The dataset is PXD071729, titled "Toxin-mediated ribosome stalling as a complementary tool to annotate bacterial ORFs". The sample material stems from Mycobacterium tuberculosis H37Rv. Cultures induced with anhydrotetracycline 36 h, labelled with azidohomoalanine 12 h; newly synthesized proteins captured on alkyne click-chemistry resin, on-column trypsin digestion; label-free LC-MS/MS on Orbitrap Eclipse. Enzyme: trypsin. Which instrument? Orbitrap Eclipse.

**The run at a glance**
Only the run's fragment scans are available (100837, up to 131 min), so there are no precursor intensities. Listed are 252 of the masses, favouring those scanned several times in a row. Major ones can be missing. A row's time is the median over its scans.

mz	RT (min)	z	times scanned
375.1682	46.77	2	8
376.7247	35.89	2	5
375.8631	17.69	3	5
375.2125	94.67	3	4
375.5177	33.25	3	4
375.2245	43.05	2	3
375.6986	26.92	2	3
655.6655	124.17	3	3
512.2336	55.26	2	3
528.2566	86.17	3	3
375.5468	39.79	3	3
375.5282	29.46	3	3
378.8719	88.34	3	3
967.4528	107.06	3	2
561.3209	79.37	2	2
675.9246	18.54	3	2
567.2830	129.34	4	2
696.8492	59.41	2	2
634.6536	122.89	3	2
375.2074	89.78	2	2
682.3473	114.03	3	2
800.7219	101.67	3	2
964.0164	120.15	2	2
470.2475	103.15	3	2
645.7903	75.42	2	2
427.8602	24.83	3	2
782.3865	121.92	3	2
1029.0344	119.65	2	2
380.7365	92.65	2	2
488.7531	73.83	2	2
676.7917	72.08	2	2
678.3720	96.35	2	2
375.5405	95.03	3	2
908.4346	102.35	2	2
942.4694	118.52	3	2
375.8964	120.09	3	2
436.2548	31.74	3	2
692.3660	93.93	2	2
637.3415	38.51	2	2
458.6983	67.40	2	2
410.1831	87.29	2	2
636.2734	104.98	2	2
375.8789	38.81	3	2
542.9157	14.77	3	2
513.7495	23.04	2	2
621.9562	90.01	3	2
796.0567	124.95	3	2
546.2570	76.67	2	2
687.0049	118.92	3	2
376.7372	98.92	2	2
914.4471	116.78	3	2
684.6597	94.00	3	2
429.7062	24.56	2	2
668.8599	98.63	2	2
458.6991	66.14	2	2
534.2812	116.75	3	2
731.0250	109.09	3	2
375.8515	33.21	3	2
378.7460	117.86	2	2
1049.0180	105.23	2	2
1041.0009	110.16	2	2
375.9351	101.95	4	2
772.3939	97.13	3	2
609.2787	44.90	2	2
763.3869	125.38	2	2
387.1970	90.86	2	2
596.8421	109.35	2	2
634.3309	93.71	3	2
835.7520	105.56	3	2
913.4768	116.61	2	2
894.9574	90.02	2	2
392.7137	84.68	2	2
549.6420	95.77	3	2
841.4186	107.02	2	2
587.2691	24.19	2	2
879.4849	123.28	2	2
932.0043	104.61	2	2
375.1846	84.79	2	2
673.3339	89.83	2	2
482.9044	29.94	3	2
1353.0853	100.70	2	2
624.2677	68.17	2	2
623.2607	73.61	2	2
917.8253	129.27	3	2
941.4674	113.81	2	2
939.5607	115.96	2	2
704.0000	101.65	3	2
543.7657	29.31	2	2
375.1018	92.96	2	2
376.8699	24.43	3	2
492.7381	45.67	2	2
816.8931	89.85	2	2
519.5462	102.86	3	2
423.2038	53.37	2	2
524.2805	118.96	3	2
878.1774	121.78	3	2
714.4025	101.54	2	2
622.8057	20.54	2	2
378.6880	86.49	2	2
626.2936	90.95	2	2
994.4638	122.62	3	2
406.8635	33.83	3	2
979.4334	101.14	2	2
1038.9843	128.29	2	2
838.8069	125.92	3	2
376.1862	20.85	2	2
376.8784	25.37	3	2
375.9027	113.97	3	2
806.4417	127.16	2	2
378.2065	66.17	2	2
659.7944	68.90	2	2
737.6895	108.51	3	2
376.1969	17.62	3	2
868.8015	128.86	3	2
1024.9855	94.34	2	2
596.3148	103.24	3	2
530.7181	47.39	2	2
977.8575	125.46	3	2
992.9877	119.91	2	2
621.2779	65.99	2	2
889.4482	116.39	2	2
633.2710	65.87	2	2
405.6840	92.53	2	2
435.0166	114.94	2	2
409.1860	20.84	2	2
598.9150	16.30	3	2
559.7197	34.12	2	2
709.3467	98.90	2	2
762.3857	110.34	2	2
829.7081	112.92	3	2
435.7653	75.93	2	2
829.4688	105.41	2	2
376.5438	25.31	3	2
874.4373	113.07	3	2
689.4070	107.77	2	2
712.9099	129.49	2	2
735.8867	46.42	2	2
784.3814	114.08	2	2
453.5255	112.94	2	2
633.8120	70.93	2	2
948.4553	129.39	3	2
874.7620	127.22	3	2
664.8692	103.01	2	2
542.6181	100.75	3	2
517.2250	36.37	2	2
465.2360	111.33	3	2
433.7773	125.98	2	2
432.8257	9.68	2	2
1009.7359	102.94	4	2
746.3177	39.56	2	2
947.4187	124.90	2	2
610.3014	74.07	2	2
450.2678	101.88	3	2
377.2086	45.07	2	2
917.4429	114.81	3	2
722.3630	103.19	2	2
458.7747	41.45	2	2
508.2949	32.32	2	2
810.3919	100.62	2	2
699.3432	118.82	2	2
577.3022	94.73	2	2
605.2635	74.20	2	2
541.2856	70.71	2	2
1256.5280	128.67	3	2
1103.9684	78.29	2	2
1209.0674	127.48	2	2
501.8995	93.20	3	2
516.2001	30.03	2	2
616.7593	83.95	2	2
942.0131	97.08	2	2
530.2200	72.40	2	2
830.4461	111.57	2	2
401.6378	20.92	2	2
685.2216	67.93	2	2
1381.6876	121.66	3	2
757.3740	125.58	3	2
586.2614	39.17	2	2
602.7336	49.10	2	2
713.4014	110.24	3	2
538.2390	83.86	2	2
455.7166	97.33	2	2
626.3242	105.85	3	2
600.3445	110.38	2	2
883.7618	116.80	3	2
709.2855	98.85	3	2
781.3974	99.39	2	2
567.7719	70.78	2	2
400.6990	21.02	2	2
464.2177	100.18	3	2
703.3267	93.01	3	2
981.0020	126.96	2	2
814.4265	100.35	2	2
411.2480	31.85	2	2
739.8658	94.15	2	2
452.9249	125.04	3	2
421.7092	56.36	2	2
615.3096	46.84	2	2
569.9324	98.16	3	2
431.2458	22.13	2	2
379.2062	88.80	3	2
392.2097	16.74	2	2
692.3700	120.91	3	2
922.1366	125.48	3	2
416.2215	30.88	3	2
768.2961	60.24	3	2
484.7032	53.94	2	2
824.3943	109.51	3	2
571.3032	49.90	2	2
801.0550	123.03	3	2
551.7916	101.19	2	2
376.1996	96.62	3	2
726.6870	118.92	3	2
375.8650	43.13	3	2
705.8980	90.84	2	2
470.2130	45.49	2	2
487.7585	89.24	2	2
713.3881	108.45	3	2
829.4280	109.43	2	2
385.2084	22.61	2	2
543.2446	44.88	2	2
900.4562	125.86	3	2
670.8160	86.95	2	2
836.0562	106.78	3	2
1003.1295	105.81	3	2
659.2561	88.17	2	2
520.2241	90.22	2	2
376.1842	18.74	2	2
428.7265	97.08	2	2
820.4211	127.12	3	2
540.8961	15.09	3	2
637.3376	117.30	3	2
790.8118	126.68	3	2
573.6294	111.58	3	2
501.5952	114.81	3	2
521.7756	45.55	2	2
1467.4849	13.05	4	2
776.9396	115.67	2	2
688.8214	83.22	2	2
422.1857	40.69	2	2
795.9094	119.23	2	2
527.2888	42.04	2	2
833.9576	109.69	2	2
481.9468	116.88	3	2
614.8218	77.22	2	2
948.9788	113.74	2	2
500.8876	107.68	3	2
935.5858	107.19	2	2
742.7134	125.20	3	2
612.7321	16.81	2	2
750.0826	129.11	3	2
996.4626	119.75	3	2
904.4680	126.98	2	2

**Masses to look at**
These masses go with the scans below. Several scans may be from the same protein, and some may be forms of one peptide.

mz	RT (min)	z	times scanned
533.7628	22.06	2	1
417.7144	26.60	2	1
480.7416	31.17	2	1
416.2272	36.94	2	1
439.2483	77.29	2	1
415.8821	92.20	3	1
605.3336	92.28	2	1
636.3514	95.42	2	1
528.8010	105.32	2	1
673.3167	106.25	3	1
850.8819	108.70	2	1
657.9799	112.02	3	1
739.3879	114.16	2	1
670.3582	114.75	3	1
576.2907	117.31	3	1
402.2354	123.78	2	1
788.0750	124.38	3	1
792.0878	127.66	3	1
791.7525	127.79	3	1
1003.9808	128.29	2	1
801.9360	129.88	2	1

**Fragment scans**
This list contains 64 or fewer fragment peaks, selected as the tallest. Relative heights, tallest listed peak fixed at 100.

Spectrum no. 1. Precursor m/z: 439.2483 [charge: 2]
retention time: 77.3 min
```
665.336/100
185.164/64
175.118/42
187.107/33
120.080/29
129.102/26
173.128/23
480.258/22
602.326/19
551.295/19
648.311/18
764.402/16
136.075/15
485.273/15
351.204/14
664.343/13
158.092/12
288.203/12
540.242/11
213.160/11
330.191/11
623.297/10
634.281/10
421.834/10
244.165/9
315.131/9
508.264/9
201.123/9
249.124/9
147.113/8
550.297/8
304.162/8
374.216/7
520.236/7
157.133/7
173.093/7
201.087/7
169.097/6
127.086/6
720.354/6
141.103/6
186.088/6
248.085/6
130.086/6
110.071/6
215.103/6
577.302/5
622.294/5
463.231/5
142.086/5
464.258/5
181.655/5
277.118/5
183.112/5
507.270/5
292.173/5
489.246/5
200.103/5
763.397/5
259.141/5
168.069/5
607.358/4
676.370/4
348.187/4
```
Ions assigned: 175.118 (y1+), 480.258 (y4+), 551.295 (y5+), 665.336 (y6+), 764.402 (y7+), 213.160 (b2+), 602.326 (b6+), 158.092 (y1-NH3+), 259.141 (y2-NH3+), 463.231 (y4-NH3+), 648.311 (y6-NH3+), 185.164 (a2+), 186.088 (internal-NA), 249.124 (internal-FT), 120.080 (imm. F)
Peptide candidates:
1. LVNAGFTR [confident]
Source protein: Steroid C26-monooxygenase (cyp142, P9WPL5)

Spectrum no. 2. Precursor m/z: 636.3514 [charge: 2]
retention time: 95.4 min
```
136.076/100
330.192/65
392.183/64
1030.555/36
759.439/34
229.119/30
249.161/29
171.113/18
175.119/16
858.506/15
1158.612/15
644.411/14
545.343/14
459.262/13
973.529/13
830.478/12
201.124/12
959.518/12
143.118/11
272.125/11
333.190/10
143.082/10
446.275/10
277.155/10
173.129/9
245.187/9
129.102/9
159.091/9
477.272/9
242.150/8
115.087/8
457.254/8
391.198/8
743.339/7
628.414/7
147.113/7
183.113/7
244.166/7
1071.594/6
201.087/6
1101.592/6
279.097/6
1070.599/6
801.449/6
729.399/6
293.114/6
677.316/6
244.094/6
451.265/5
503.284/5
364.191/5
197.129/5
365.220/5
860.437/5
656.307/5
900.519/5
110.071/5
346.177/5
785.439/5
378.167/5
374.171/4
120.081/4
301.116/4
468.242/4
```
Ions assigned: 175.119 (y1+), 333.190 (y3+), 446.275 (y4+), 545.343 (y5+), 644.411 (y6+), 759.439 (y7+), 858.506 (y8+), 973.529 (y9+), 1030.555 (y10+), 1101.592 (y11+), 1158.612 (y12+), 171.113 (b2+), 242.150 (b3+), 143.118 (a2+), 244.094 (internal-AGD), 272.125 (internal-GDV), 301.116 (internal-GAGD)
Peptide candidates:
1. LGAGDVDVVIGTR [confident]
Source protein: Possible transferase (Possibly glycosyltransferase) (Rv3631, O06376)

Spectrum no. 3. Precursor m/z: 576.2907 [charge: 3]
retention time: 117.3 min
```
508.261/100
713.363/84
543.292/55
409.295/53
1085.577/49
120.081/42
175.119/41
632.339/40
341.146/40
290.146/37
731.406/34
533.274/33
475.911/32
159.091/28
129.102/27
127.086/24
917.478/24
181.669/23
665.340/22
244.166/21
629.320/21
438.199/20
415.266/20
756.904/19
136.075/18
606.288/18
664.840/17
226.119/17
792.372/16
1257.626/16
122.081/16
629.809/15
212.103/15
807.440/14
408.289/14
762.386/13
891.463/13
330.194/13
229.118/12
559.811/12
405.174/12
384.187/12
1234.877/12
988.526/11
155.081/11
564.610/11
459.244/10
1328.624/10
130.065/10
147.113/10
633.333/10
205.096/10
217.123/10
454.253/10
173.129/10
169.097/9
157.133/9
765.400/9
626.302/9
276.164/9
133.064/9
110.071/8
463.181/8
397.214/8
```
Ions assigned: 175.119 (y1+), 290.146 (y2+), 405.174 (y3+), 533.274 (y4+), 632.339 (y5+), 731.406 (y6+), 917.478 (y7+), 459.244 (y7++), 988.526 (y8+), 1085.577 (y9+), 543.292 (y9++), 1257.626 (y11+), 629.320 (y11++), 664.840 (y12++), 713.363 (y13++), 475.911 (y13+++), 508.261 (y14+++), 205.096 (b2+), 792.372 (b9-H2O+), 127.086 (internal-GP-CO), 155.081 (internal-GP), 169.097 (internal-PA), 226.119 (internal-PAG), 341.146 (internal-PAGD), 438.199 (internal-PPAGD), 120.081 (imm. F), 159.091 (imm. W), 665.340 (y12++ isotope)
Peptide candidates:
1. FGPPAGDPAWVVKDDR [confident]
Source protein: Phosphoribosylamine--glycine ligase (purD, P9WHM9)

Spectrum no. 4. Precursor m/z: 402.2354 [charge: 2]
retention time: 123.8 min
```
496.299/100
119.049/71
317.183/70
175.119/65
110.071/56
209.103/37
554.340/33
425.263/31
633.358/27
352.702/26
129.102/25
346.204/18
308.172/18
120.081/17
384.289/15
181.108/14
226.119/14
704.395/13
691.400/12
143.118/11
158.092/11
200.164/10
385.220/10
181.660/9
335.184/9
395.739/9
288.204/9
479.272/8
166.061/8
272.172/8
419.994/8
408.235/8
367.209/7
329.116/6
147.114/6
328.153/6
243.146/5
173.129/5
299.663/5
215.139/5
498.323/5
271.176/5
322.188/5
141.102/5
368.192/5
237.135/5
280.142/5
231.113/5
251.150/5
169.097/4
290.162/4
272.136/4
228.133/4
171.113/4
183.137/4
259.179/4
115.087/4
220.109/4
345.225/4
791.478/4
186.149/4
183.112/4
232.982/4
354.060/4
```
Ions assigned: 175.119 (y1+), 288.204 (y2+), 425.263 (y3+), 496.299 (y4+), 633.358 (y5+), 317.183 (y5++), 704.395 (y6+), 352.702 (y6++), 171.113 (b2+), 308.172 (b3+), 158.092 (y1-NH3+), 271.176 (y2-NH3+), 408.235 (y3-NH3+), 479.272 (y4-NH3+), 290.162 (b3-H2O+), 143.118 (a2+), 181.108 (internal-AH-CO), 209.103 (internal-AH), 251.150 (internal-HL), 280.142 (internal-AHA), 322.188 (internal-AHL), 110.071 (imm. H)
Peptide candidates:
1. VAHAHLR [confident]
Source protein: 2-oxoglutarate oxidoreductase subunit KorA (korA, O53182)

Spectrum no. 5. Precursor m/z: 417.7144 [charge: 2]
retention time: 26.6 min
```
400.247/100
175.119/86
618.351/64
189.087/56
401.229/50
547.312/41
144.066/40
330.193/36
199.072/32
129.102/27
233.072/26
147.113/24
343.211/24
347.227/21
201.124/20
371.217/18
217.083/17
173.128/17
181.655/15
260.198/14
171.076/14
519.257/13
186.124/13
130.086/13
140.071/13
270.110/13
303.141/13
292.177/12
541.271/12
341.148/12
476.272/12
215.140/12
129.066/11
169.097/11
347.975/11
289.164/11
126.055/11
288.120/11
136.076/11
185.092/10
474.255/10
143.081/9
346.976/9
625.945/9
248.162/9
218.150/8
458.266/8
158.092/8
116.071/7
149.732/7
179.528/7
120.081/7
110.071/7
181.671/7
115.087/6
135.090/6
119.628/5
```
Ions assigned: 147.113 (y1+), 260.198 (y2+), 347.227 (y3+), 476.272 (y4+), 547.312 (y5+), 618.351 (y6+), 217.083 (b2+), 288.120 (b3+), 129.102 (y1-H2O+), 130.086 (y1-NH3+), 458.266 (y4-H2O+), 199.072 (b2-H2O+), 270.110 (b3-H2O+), 341.148 (b4-H2O+), 189.087 (a2+)
Peptide candidates:
1. DTAAESLK [confident]
Source protein: Possible conserved membrane protein (Rv0412c, P96258)

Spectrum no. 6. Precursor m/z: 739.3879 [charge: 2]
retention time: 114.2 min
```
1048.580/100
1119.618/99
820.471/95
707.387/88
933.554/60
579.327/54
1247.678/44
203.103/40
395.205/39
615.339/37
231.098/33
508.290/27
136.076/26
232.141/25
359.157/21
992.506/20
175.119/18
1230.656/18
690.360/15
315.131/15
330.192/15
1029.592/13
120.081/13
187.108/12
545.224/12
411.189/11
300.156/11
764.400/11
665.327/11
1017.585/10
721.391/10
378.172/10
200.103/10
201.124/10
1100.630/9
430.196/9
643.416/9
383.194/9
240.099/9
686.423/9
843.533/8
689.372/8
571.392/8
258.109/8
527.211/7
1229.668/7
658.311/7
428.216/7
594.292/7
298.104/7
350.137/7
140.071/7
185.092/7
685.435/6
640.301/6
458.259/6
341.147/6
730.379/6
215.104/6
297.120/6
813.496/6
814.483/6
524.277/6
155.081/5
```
Ions assigned: 175.119 (y1+), 232.141 (y2+), 395.205 (y3+), 508.290 (y4+), 579.327 (y5+), 707.387 (y6+), 820.471 (y7+), 933.554 (y8+), 1048.580 (y9+), 1119.618 (y10+), 1247.678 (y11+), 231.098 (b2+), 359.157 (b3+), 430.196 (b4+), 545.224 (b5+), 658.311 (b6+), 690.360 (y6-NH3+), 1229.668 (y11-H2O+), 1230.656 (y11-NH3+), 615.339 (y11-H2O++), 341.147 (b3-H2O+), 527.211 (b5-H2O+), 640.301 (b6-H2O+), 203.103 (a2+), 730.379 (prec-H2O++), 200.103 (internal-QA), 240.099 (internal-EQ-H2O), 258.109 (internal-EQ), 300.156 (internal-ADL), 315.131 (internal-QAD), 428.216 (internal-QADL), 136.076 (imm. Y)
Peptide candidates:
1. TEQADLLQALYGR [confident]
Source protein: 2-oxoglutarate oxidoreductase subunit KorA (korA, O53182)
Further peaks fit a co-eluting peptide: DVYADASLGLAALAK, charge 2, m/z 739.40; its peaks: 215.104 (b2+), 643.416 (y7+), 843.533 (y9+), 1029.592 (y11+), 1100.630 (y12+)

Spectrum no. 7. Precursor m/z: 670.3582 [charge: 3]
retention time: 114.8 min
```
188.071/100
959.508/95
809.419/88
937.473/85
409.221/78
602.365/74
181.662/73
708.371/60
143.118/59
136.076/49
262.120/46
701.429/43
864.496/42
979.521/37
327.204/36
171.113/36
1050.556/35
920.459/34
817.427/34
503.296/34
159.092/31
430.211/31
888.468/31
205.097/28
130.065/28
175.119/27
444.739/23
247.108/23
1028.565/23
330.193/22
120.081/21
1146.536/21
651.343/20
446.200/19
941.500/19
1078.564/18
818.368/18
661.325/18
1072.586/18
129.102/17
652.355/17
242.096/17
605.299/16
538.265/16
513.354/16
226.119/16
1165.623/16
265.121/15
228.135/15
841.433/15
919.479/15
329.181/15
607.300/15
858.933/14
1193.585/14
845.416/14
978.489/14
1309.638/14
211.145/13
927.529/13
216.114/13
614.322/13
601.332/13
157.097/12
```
Ions assigned: 175.119 (y1+), 409.221 (y3+), 538.265 (y4+), 651.343 (y5+), 708.371 (y6+), 809.419 (y7+), 937.473 (y8+), 1050.556 (y9+), 817.427 (b8+), 888.468 (b9+), 444.739 (b9++), 959.508 (b10+), 1072.586 (b11+), 919.479 (y8-H2O+), 920.459 (y8-NH3+), 330.193 (b3-H2O+), 941.500 (b10-H2O+), 136.076 (imm. Y)
Peptide candidates:
1. HPINLGQGAAIQTGIEYAR [confident]
Source protein: Possible transferase (Possibly glycosyltransferase) (Rv3631, O06376)

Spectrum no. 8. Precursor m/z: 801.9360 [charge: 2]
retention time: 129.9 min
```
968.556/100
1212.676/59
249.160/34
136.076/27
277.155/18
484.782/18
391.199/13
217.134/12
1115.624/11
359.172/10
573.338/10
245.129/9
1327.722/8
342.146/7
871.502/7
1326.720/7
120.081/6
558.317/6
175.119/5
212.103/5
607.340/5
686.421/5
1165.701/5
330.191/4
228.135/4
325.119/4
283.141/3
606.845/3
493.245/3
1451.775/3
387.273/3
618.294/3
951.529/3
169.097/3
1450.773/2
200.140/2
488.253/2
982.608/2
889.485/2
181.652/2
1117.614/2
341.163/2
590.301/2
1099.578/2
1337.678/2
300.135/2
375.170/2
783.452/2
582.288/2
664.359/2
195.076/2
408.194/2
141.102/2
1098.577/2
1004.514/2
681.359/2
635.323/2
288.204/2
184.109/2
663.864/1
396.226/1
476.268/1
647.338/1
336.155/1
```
Ions assigned: 175.119 (y1+), 288.204 (y2+), 387.273 (y3+), 573.338 (y5+), 686.421 (y6+), 871.502 (y8+), 968.556 (y9+), 484.782 (y9++), 1115.624 (y10+), 558.317 (y10++), 1212.676 (y11+), 606.845 (y11++), 1326.720 (y12+), 663.864 (y12++), 277.155 (b2+), 391.199 (b3+), 488.253 (b4+), 635.323 (b5+), 951.529 (y9-NH3+), 476.268 (y9-NH3++), 618.294 (b5-NH3+), 249.160 (a2+), 141.102 (internal-PA-CO), 169.097 (internal-PA), 184.109 (internal-NP-CO), 200.140 (internal-LN-CO), 212.103 (internal-NP), 217.134 (internal-PF-CO), 228.135 (internal-LN), 245.129 (internal-PF), 283.141 (internal-PAN), 359.172 (internal-NPF), 396.226 (internal-PANL), 582.288 (internal-PANLGE), 120.081 (imm. F), 136.076 (imm. Y), 1327.722 (y12+ isotope)
Peptide candidates:
1. YLNPFPANLGEVLR [confident]
Source protein: 2-oxoglutarate oxidoreductase subunit KorA (korA, O53182)

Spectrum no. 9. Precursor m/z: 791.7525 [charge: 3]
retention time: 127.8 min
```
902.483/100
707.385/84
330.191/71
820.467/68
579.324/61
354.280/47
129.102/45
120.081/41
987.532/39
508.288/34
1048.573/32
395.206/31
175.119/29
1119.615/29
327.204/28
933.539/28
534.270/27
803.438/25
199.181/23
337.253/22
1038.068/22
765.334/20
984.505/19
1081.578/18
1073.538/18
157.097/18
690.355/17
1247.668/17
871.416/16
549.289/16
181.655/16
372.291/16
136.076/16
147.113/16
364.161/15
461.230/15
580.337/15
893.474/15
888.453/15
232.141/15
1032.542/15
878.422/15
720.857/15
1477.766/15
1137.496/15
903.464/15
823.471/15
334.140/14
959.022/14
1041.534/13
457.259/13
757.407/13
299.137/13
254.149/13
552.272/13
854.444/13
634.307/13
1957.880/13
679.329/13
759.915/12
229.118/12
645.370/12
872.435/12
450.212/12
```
Against scan 6, the neutral mass is about 895.47 Da heavier. Shared peaks include scan 6's y4+, y5+, y6+, y7+, y8+, y9+, y10+ and y11+.
Ions assigned: 175.119 (y1+), 232.141 (y2+), 395.206 (y3+), 508.288 (y4+), 579.324 (y5+), 707.385 (y6+), 820.467 (y7+), 933.539 (y8+), 1048.573 (y9+), 1119.615 (y10+), 1247.668 (y11+), 1477.766 (y13+), 803.438 (y14++), 902.483 (y16++), 959.022 (y17++), 987.532 (y18++), 1038.068 (y19++), 1081.578 (y20++), 299.137 (b4+), 720.857 (b15++), 690.355 (y6-NH3+), 893.474 (y16-H2O++), 552.272 (b7-H2O+), 229.118 (internal-DL), 327.204 (internal-PTK), 136.076 (imm. Y)
Peptide candidates:
1. GGPSTGLPTKTEQADLLQALYGR [confident]
Source protein: 2-oxoglutarate oxidoreductase subunit KorA (korA, O53182)

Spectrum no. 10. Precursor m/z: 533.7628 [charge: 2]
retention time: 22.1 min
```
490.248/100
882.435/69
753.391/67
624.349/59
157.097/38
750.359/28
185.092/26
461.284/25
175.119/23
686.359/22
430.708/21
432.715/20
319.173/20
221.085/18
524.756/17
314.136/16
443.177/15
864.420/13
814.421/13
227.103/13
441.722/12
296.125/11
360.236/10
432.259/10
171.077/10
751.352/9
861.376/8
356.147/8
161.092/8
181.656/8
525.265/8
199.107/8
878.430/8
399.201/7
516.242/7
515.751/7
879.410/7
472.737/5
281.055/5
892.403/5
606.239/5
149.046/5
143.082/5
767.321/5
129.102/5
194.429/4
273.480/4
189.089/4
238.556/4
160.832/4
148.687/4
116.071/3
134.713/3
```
Ions assigned: 175.119 (y1+), 360.236 (y3+), 461.284 (y4+), 624.349 (y5+), 753.391 (y6+), 882.435 (y7+), 441.722 (y7++), 490.248 (y8++), 185.092 (b2+), 314.136 (b3+), 443.177 (b4+), 606.239 (b5+), 892.403 (b8+), 864.420 (y7-H2O+), 432.715 (y7-H2O++), 296.125 (b3-H2O+), 157.097 (a2+), 524.756 (prec-H2O++), 199.107 (internal-PE-CO), 227.103 (internal-PE), 356.147 (internal-PEE)
Peptide candidates:
1. SPEEYTGKR [confident]
Source protein: Putative thiosulfate sulfurtransferase SseA (sseA, P9WHF7)

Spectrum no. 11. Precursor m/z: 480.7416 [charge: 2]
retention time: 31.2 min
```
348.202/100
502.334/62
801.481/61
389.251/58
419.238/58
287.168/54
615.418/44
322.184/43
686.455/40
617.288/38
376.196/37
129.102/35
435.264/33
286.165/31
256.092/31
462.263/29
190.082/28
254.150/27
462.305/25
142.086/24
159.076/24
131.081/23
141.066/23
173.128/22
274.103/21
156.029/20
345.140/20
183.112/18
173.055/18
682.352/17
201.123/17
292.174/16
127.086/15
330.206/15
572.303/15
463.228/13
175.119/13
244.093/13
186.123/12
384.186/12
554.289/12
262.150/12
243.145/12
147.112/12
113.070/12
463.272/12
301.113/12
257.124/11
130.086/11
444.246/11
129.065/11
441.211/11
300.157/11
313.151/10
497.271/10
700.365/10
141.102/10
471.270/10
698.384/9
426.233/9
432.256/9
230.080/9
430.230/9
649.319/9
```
Ions assigned: 190.082 (y2+), 201.123 (b2+), 444.246 (b5+), 572.303 (b7+), 700.365 (b9+), 173.055 (y2-NH3+), 244.093 (y3-NH3+), 301.113 (y4-NH3+), 183.112 (b2-H2O+), 254.150 (b3-H2O+), 426.233 (b5-H2O+), 497.271 (b6-H2O+), 554.289 (b7-H2O+), 682.352 (b9-H2O+), 173.128 (a2+)
Peptide candidates:
1. LSAATAGAGANG [probable]
Source protein: 2-oxoglutarate oxidoreductase subunit KorA (korA, O53182)
Further peaks fit a co-eluting peptide: GTDALIGGKK, charge 2, m/z 480.28; its peaks: 147.112 (y1+), 159.076 (b2+), 274.103 (b3+), 345.140 (b4+), 389.251 (y4+), 502.334 (y5+), 615.418 (y6+), 686.455 (y7+), 801.481 (y8+)

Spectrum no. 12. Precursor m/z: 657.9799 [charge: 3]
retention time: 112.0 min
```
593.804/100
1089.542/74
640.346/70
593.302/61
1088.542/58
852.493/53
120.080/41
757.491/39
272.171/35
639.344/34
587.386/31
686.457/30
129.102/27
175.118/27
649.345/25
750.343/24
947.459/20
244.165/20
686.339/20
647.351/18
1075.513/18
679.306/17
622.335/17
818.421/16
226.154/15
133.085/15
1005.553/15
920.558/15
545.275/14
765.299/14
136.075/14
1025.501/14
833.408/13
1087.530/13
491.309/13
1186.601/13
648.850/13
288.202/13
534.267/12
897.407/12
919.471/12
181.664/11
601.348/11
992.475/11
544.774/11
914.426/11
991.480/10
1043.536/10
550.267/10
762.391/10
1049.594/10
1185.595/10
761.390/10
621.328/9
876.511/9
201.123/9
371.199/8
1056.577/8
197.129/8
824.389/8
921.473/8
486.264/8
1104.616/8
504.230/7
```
Ions assigned: 175.118 (y1+), 550.267 (y4+), 679.306 (y5+), 750.343 (y6+), 897.407 (y7+), 371.199 (b3+), 534.267 (b4+), 647.351 (b5+), 761.390 (b6+), 818.421 (b7+), 947.459 (b8+), 1075.513 (b9+), 486.264 (y4-CH4SO+), 833.408 (y7-CH4SO+), 504.230 (y8-H2O++), 120.080 (b2-NH3++), 136.075 (imm. Y)
Peptide candidates:
1. VRDYINGEQFAELM[Oxidation]DR [confident]
Source protein: Putative thiosulfate sulfurtransferase SseA (sseA, P9WHF7)

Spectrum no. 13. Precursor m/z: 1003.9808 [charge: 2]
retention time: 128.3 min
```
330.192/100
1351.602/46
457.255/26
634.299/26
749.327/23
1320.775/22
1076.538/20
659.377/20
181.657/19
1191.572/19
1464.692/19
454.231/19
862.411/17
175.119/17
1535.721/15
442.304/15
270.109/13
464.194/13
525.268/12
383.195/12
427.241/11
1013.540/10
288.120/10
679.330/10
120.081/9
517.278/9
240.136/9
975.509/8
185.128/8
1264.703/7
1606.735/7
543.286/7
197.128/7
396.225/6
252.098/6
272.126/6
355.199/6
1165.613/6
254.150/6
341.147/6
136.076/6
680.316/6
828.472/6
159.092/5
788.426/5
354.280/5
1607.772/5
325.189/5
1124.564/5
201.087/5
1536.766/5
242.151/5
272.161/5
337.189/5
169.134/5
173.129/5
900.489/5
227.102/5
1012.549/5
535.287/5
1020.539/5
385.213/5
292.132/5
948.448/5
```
Ions assigned: 175.119 (y1+), 464.194 (y3+), 634.299 (y5+), 749.327 (y6+), 862.411 (y7+), 1076.538 (y9+), 1191.572 (y10+), 1351.602 (y11+), 1464.692 (y12+), 1535.721 (y13+), 201.087 (b2+), 288.120 (b3+), 270.109 (b3-H2O+), 383.195 (b4-H2O+), 454.231 (b5-H2O+), 525.268 (b6-H2O+), 185.128 (internal-IA), 254.150 (internal-ASI-H2O), 272.161 (internal-ASI)
Peptide candidates:
1. EASIAALC[Carbamidomethyl]DTLIDAVC[Carbamidomethyl]ER [confident]
Source protein: Steroid C26-monooxygenase (cyp142, P9WPL5)

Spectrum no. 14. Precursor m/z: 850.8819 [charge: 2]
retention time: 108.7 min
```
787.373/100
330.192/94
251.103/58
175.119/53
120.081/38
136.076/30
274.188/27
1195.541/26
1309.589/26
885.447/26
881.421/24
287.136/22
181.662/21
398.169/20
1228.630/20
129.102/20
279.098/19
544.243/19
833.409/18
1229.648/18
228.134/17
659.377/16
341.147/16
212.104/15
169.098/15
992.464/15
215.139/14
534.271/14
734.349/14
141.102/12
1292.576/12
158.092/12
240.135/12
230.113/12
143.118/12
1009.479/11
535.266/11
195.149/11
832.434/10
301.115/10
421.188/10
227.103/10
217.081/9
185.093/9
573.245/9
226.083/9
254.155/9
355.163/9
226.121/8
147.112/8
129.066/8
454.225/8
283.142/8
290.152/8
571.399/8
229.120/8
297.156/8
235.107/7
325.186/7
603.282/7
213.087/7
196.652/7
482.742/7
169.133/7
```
Ions assigned: 175.119 (y1+), 421.188 (y3+), 534.271 (y4+), 734.349 (y6+), 881.421 (y7+), 1009.479 (y8+), 1195.541 (y10+), 1309.589 (y11+), 279.098 (b2+), 158.092 (y1-NH3+), 251.103 (a2+), 301.115 (internal-NGE), 120.081 (imm. F), 136.076 (imm. Y)
Peptide candidates:
1. DYINGEQFAELMDR [confident]
Source protein: Putative thiosulfate sulfurtransferase SseA (sseA, P9WHF7)

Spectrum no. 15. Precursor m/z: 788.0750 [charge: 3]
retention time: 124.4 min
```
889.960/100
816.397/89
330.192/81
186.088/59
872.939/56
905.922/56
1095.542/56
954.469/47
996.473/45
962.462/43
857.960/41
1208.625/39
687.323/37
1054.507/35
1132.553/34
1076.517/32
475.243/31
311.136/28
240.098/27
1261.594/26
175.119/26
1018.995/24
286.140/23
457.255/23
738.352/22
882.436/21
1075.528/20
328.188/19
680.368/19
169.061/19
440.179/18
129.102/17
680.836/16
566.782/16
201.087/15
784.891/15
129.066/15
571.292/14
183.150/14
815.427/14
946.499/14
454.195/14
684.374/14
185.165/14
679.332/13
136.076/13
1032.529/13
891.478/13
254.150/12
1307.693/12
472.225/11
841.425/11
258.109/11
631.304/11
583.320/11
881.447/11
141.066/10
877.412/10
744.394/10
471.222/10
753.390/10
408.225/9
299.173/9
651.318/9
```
Ions assigned: 175.119 (y1+), 680.368 (y5+), 882.436 (y7+), 996.473 (y8+), 1095.542 (y9+), 1208.625 (y10+), 1307.693 (y11+), 784.891 (y14++), 841.425 (y15++), 889.960 (y16++), 946.499 (y17++), 1032.529 (y19++), 186.088 (b2+), 299.173 (b3+), 471.222 (b5+), 857.960 (y16-CH4SO++), 881.447 (y16-NH3++), 169.061 (b2-NH3+), 454.195 (b5-NH3+), 286.140 (internal-IGD), 472.225 (internal-PLGGM[Oxidation]), 571.292 (internal-PLGGM[Oxidation]V)
Peptide candidates:
1. ANIGDLPLGGM[Oxidation]VIVNSDEFTKR [confident]
Source protein: 2-oxoglutarate oxidoreductase subunit KorA (korA, O53182)

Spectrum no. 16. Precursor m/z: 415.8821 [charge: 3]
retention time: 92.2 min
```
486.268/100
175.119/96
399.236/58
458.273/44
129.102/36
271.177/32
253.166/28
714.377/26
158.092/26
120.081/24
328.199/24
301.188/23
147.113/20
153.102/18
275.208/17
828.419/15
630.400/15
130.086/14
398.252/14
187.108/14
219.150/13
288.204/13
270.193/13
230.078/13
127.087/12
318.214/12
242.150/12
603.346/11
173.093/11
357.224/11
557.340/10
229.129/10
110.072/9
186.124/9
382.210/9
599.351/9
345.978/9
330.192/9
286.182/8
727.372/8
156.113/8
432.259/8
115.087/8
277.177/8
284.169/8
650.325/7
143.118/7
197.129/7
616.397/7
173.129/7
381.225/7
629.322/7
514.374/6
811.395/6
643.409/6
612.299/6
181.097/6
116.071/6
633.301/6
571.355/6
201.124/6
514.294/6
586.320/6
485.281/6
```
Ions assigned: none
Peptide candidates: unknown

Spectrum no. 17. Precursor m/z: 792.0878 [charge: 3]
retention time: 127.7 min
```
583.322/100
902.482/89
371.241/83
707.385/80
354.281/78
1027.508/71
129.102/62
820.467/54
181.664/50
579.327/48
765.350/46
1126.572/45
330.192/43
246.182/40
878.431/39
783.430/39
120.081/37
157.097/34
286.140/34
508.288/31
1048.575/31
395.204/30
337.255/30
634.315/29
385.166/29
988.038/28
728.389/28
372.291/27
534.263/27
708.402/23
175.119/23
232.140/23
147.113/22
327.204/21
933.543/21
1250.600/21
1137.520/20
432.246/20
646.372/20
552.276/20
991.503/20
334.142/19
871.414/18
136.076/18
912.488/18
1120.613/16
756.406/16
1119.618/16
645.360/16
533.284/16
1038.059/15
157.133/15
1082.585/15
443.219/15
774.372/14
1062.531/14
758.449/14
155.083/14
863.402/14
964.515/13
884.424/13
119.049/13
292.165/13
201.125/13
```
Ions assigned: 175.119 (y1+), 232.140 (y2+), 395.204 (y3+), 508.288 (y4+), 579.327 (y5+), 707.385 (y6+), 820.467 (y7+), 933.543 (y8+), 1048.575 (y9+), 1119.618 (y10+), 902.482 (y16++), 1038.059 (y19++), 1126.572 (b12+), 552.276 (b7-H2O+), 286.140 (internal-PST), 327.204 (internal-PTK), 136.076 (imm. Y), 1120.613 (y10+ isotope)
Peptide candidates:
1. GGPSTGLPTKTEQADLLQALYGR as its M+1 isotope [confident]
Source protein: 2-oxoglutarate oxidoreductase subunit KorA (korA, O53182)

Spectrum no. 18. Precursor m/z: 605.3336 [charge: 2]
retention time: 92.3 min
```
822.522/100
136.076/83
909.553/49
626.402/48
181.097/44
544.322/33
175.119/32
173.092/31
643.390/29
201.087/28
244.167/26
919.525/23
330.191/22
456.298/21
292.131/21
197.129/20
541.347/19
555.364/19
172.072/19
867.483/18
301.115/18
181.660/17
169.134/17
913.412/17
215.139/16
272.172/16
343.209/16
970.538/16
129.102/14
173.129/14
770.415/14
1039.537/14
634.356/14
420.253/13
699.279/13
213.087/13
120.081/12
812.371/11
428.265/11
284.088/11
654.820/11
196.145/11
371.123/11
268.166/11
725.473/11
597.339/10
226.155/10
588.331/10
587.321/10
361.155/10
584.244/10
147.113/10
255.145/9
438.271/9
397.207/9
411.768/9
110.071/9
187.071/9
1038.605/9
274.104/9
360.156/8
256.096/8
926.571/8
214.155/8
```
Ions assigned: 175.119 (y1+), 272.172 (y2+), 343.209 (y3+), 456.298 (y4+), 555.364 (y5+), 626.402 (y6+), 725.473 (y7+), 822.522 (y8+), 411.768 (y8++), 909.553 (y9+), 1038.605 (y10+), 172.072 (b2+), 301.115 (b3+), 255.145 (y2-NH3+), 284.088 (b3-NH3+), 371.123 (b4-NH3+), 256.096 (internal-GES-H2O), 268.166 (internal-PVA), 274.104 (internal-GES)
Peptide candidates:
1. NGESPVAVLAPR [confident]
Source protein: 2-oxoglutarate oxidoreductase subunit KorA (korA, O53182)
Further peaks fit a co-eluting peptide: AELEGEM[Oxidation]GDSHVGLQAR, charge 3, m/z 605.62; its peaks: 201.087 (b2+), 544.322 (y5+), 643.390 (y6+), 867.483 (y8+), 1039.537 (y10+)

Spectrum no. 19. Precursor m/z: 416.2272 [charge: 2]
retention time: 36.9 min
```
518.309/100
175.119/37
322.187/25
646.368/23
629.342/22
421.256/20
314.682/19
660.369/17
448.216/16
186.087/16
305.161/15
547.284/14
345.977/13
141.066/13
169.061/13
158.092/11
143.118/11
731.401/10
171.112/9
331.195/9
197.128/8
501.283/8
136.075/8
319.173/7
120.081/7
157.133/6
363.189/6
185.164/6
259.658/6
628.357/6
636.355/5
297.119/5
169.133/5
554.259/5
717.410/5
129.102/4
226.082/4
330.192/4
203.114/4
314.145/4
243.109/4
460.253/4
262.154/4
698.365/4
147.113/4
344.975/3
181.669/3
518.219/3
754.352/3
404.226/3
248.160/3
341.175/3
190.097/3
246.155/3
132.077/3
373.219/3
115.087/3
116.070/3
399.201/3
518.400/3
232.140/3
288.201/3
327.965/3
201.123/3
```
Ions assigned: 175.119 (y1+), 322.187 (y2+), 421.256 (y3+), 518.309 (y4+), 259.658 (y4++), 646.368 (y5+), 186.087 (b2+), 314.145 (b3+), 305.161 (y2-NH3+), 404.226 (y3-NH3+), 501.283 (y4-NH3+), 629.342 (y5-NH3+), 169.061 (b2-NH3+), 297.119 (b3-NH3+), 158.092 (a2+), 169.133 (internal-PV-CO), 197.128 (internal-PV), 243.109 (internal-NQ), 120.081 (imm. F)
Peptide candidates:
1. ANQPVFR [confident]
Source protein: Steroid C26-monooxygenase (cyp142, P9WPL5)
Further peaks fit a co-eluting peptide: VALVEGSR, charge 2, m/z 415.74; its peaks: 171.112 (b2+), 319.173 (y3+), 448.216 (y4+), 547.284 (y5+), 660.369 (y6+), 731.401 (y7+)

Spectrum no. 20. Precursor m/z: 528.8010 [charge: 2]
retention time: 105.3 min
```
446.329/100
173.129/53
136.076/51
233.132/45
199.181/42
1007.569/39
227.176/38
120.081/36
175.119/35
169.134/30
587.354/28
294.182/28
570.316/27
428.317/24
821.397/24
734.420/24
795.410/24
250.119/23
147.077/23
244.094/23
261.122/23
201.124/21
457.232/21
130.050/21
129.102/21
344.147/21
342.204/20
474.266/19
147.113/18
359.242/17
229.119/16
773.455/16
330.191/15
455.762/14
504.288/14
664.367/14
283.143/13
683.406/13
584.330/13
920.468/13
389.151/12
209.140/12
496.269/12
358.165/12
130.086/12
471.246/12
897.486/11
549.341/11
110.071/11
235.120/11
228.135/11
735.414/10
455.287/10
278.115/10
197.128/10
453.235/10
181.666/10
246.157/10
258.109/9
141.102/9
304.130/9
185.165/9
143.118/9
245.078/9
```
Ions assigned: 147.077 (y1+), 261.122 (y2+), 227.176 (b2+), 455.287 (b4+), 570.316 (b5+), 683.406 (b6+), 130.050 (y1-NH3+), 244.094 (y2-NH3+), 199.181 (a2+)
Peptide candidates:
1. LLVEDLLNQ [confident]
Source protein: Nucleotidyl transferase of uncharacterized function (DUF2204) (ERS007679_00229, A0A655HPJ5)

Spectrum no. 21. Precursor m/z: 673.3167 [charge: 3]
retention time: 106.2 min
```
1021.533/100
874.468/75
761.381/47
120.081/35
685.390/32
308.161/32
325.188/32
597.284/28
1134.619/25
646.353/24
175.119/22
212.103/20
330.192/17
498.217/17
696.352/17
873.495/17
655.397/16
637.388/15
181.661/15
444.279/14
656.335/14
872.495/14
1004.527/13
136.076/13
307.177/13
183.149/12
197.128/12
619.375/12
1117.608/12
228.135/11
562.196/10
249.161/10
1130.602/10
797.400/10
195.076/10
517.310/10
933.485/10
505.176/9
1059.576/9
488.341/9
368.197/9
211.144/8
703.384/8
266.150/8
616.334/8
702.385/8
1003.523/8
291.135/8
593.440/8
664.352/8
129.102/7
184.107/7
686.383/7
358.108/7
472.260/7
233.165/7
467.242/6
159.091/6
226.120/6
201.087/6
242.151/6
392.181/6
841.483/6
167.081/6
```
Ions assigned: 175.119 (y1+), 498.217 (y3+), 597.284 (y4+), 696.352 (y5+), 797.400 (y6+), 392.181 (b3+), 249.161 (a2+), 120.081 (imm. F), 136.076 (imm. Y)
Peptide candidates:
1. LYDFINPDDQTVVYC[Carbamidomethyl]R [probable]
Source protein: Putative thiosulfate sulfurtransferase SseA (sseA, P9WHF7)
Further peaks fit a co-eluting peptide: NPLFLDEQLTR, charge 2, m/z 673.36; its peaks: 212.103 (b2+), 325.188 (b3+), 472.260 (b4+), 517.310 (y4+), 646.353 (y5+), 761.381 (y6+), 874.468 (y7+), 1021.533 (y8+), 1134.619 (y9+)

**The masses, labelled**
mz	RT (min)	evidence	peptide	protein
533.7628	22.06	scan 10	SPEEYTGKR	sseA
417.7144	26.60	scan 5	DTAAESLK	Possible conserved membrane protein (P96258)
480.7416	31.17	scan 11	LSAATAGAGANG	korA
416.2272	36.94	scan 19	ANQPVFR	cyp142
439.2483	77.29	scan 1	LVNAGFTR	cyp142
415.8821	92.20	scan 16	unlabelled	-
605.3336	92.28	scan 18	NGESPVAVLAPR	korA
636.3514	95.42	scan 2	LGAGDVDVVIGTR	Possible transferase (Possibly glycosyltransferase) (O06376)
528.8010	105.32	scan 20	LLVEDLLNQ	Nucleotidyl transferase of uncharacterized function (DUF2204) (A0A655HPJ5)
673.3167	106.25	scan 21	LYDFINPDDQTVVYC[Carbamidomethyl]R	sseA
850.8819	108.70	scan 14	DYINGEQFAELMDR	sseA
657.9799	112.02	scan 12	VRDYINGEQFAELM[Oxidation]DR	sseA
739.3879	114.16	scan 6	TEQADLLQALYGR	korA
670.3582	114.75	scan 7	HPINLGQGAAIQTGIEYAR	Possible transferase (Possibly glycosyltransferase) (O06376)
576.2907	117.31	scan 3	FGPPAGDPAWVVKDDR	purD
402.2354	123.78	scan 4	VAHAHLR	korA
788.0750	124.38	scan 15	ANIGDLPLGGM[Oxidation]VIVNSDEFTKR	korA
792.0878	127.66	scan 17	GGPSTGLPTKTEQADLLQALYGR as its M+1 isotope	korA
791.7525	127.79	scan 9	GGPSTGLPTKTEQADLLQALYGR	korA
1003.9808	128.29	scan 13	EASIAALC[Carbamidomethyl]DTLIDAVC[Carbamidomethyl]ER	cyp142
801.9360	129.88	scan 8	YLNPFPANLGEVLR	korA

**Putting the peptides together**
- Scans 1, 13 and 19: 3 peptides of Steroid C26-monooxygenase (cyp142, P9WPL5). These scans cover residues 29-35, 89-96 and 103-120 of its 398 residues.
- Scans 2 and 7: 2 peptides of Possible transferase (Possibly glycosyltransferase) (Rv3631, O06376). These scans cover residues 66-84 and 113-125 of its 241 residues.
- Scans 4, 6, 8, 9, 11, 15, 17 and 18: 7 peptides of 2-oxoglutarate oxidoreductase subunit KorA (korA, O53182). These scans cover residues 111-132, 359-393, 554-574 and 642-653 of its 653 residues.
- Scans 10, 12, 14 and 21: 4 peptides of Putative thiosulfate sulfurtransferase SseA (sseA, P9WHF7). These scans cover residues 69-84, 179-187 and 231-246 of its 297 residues.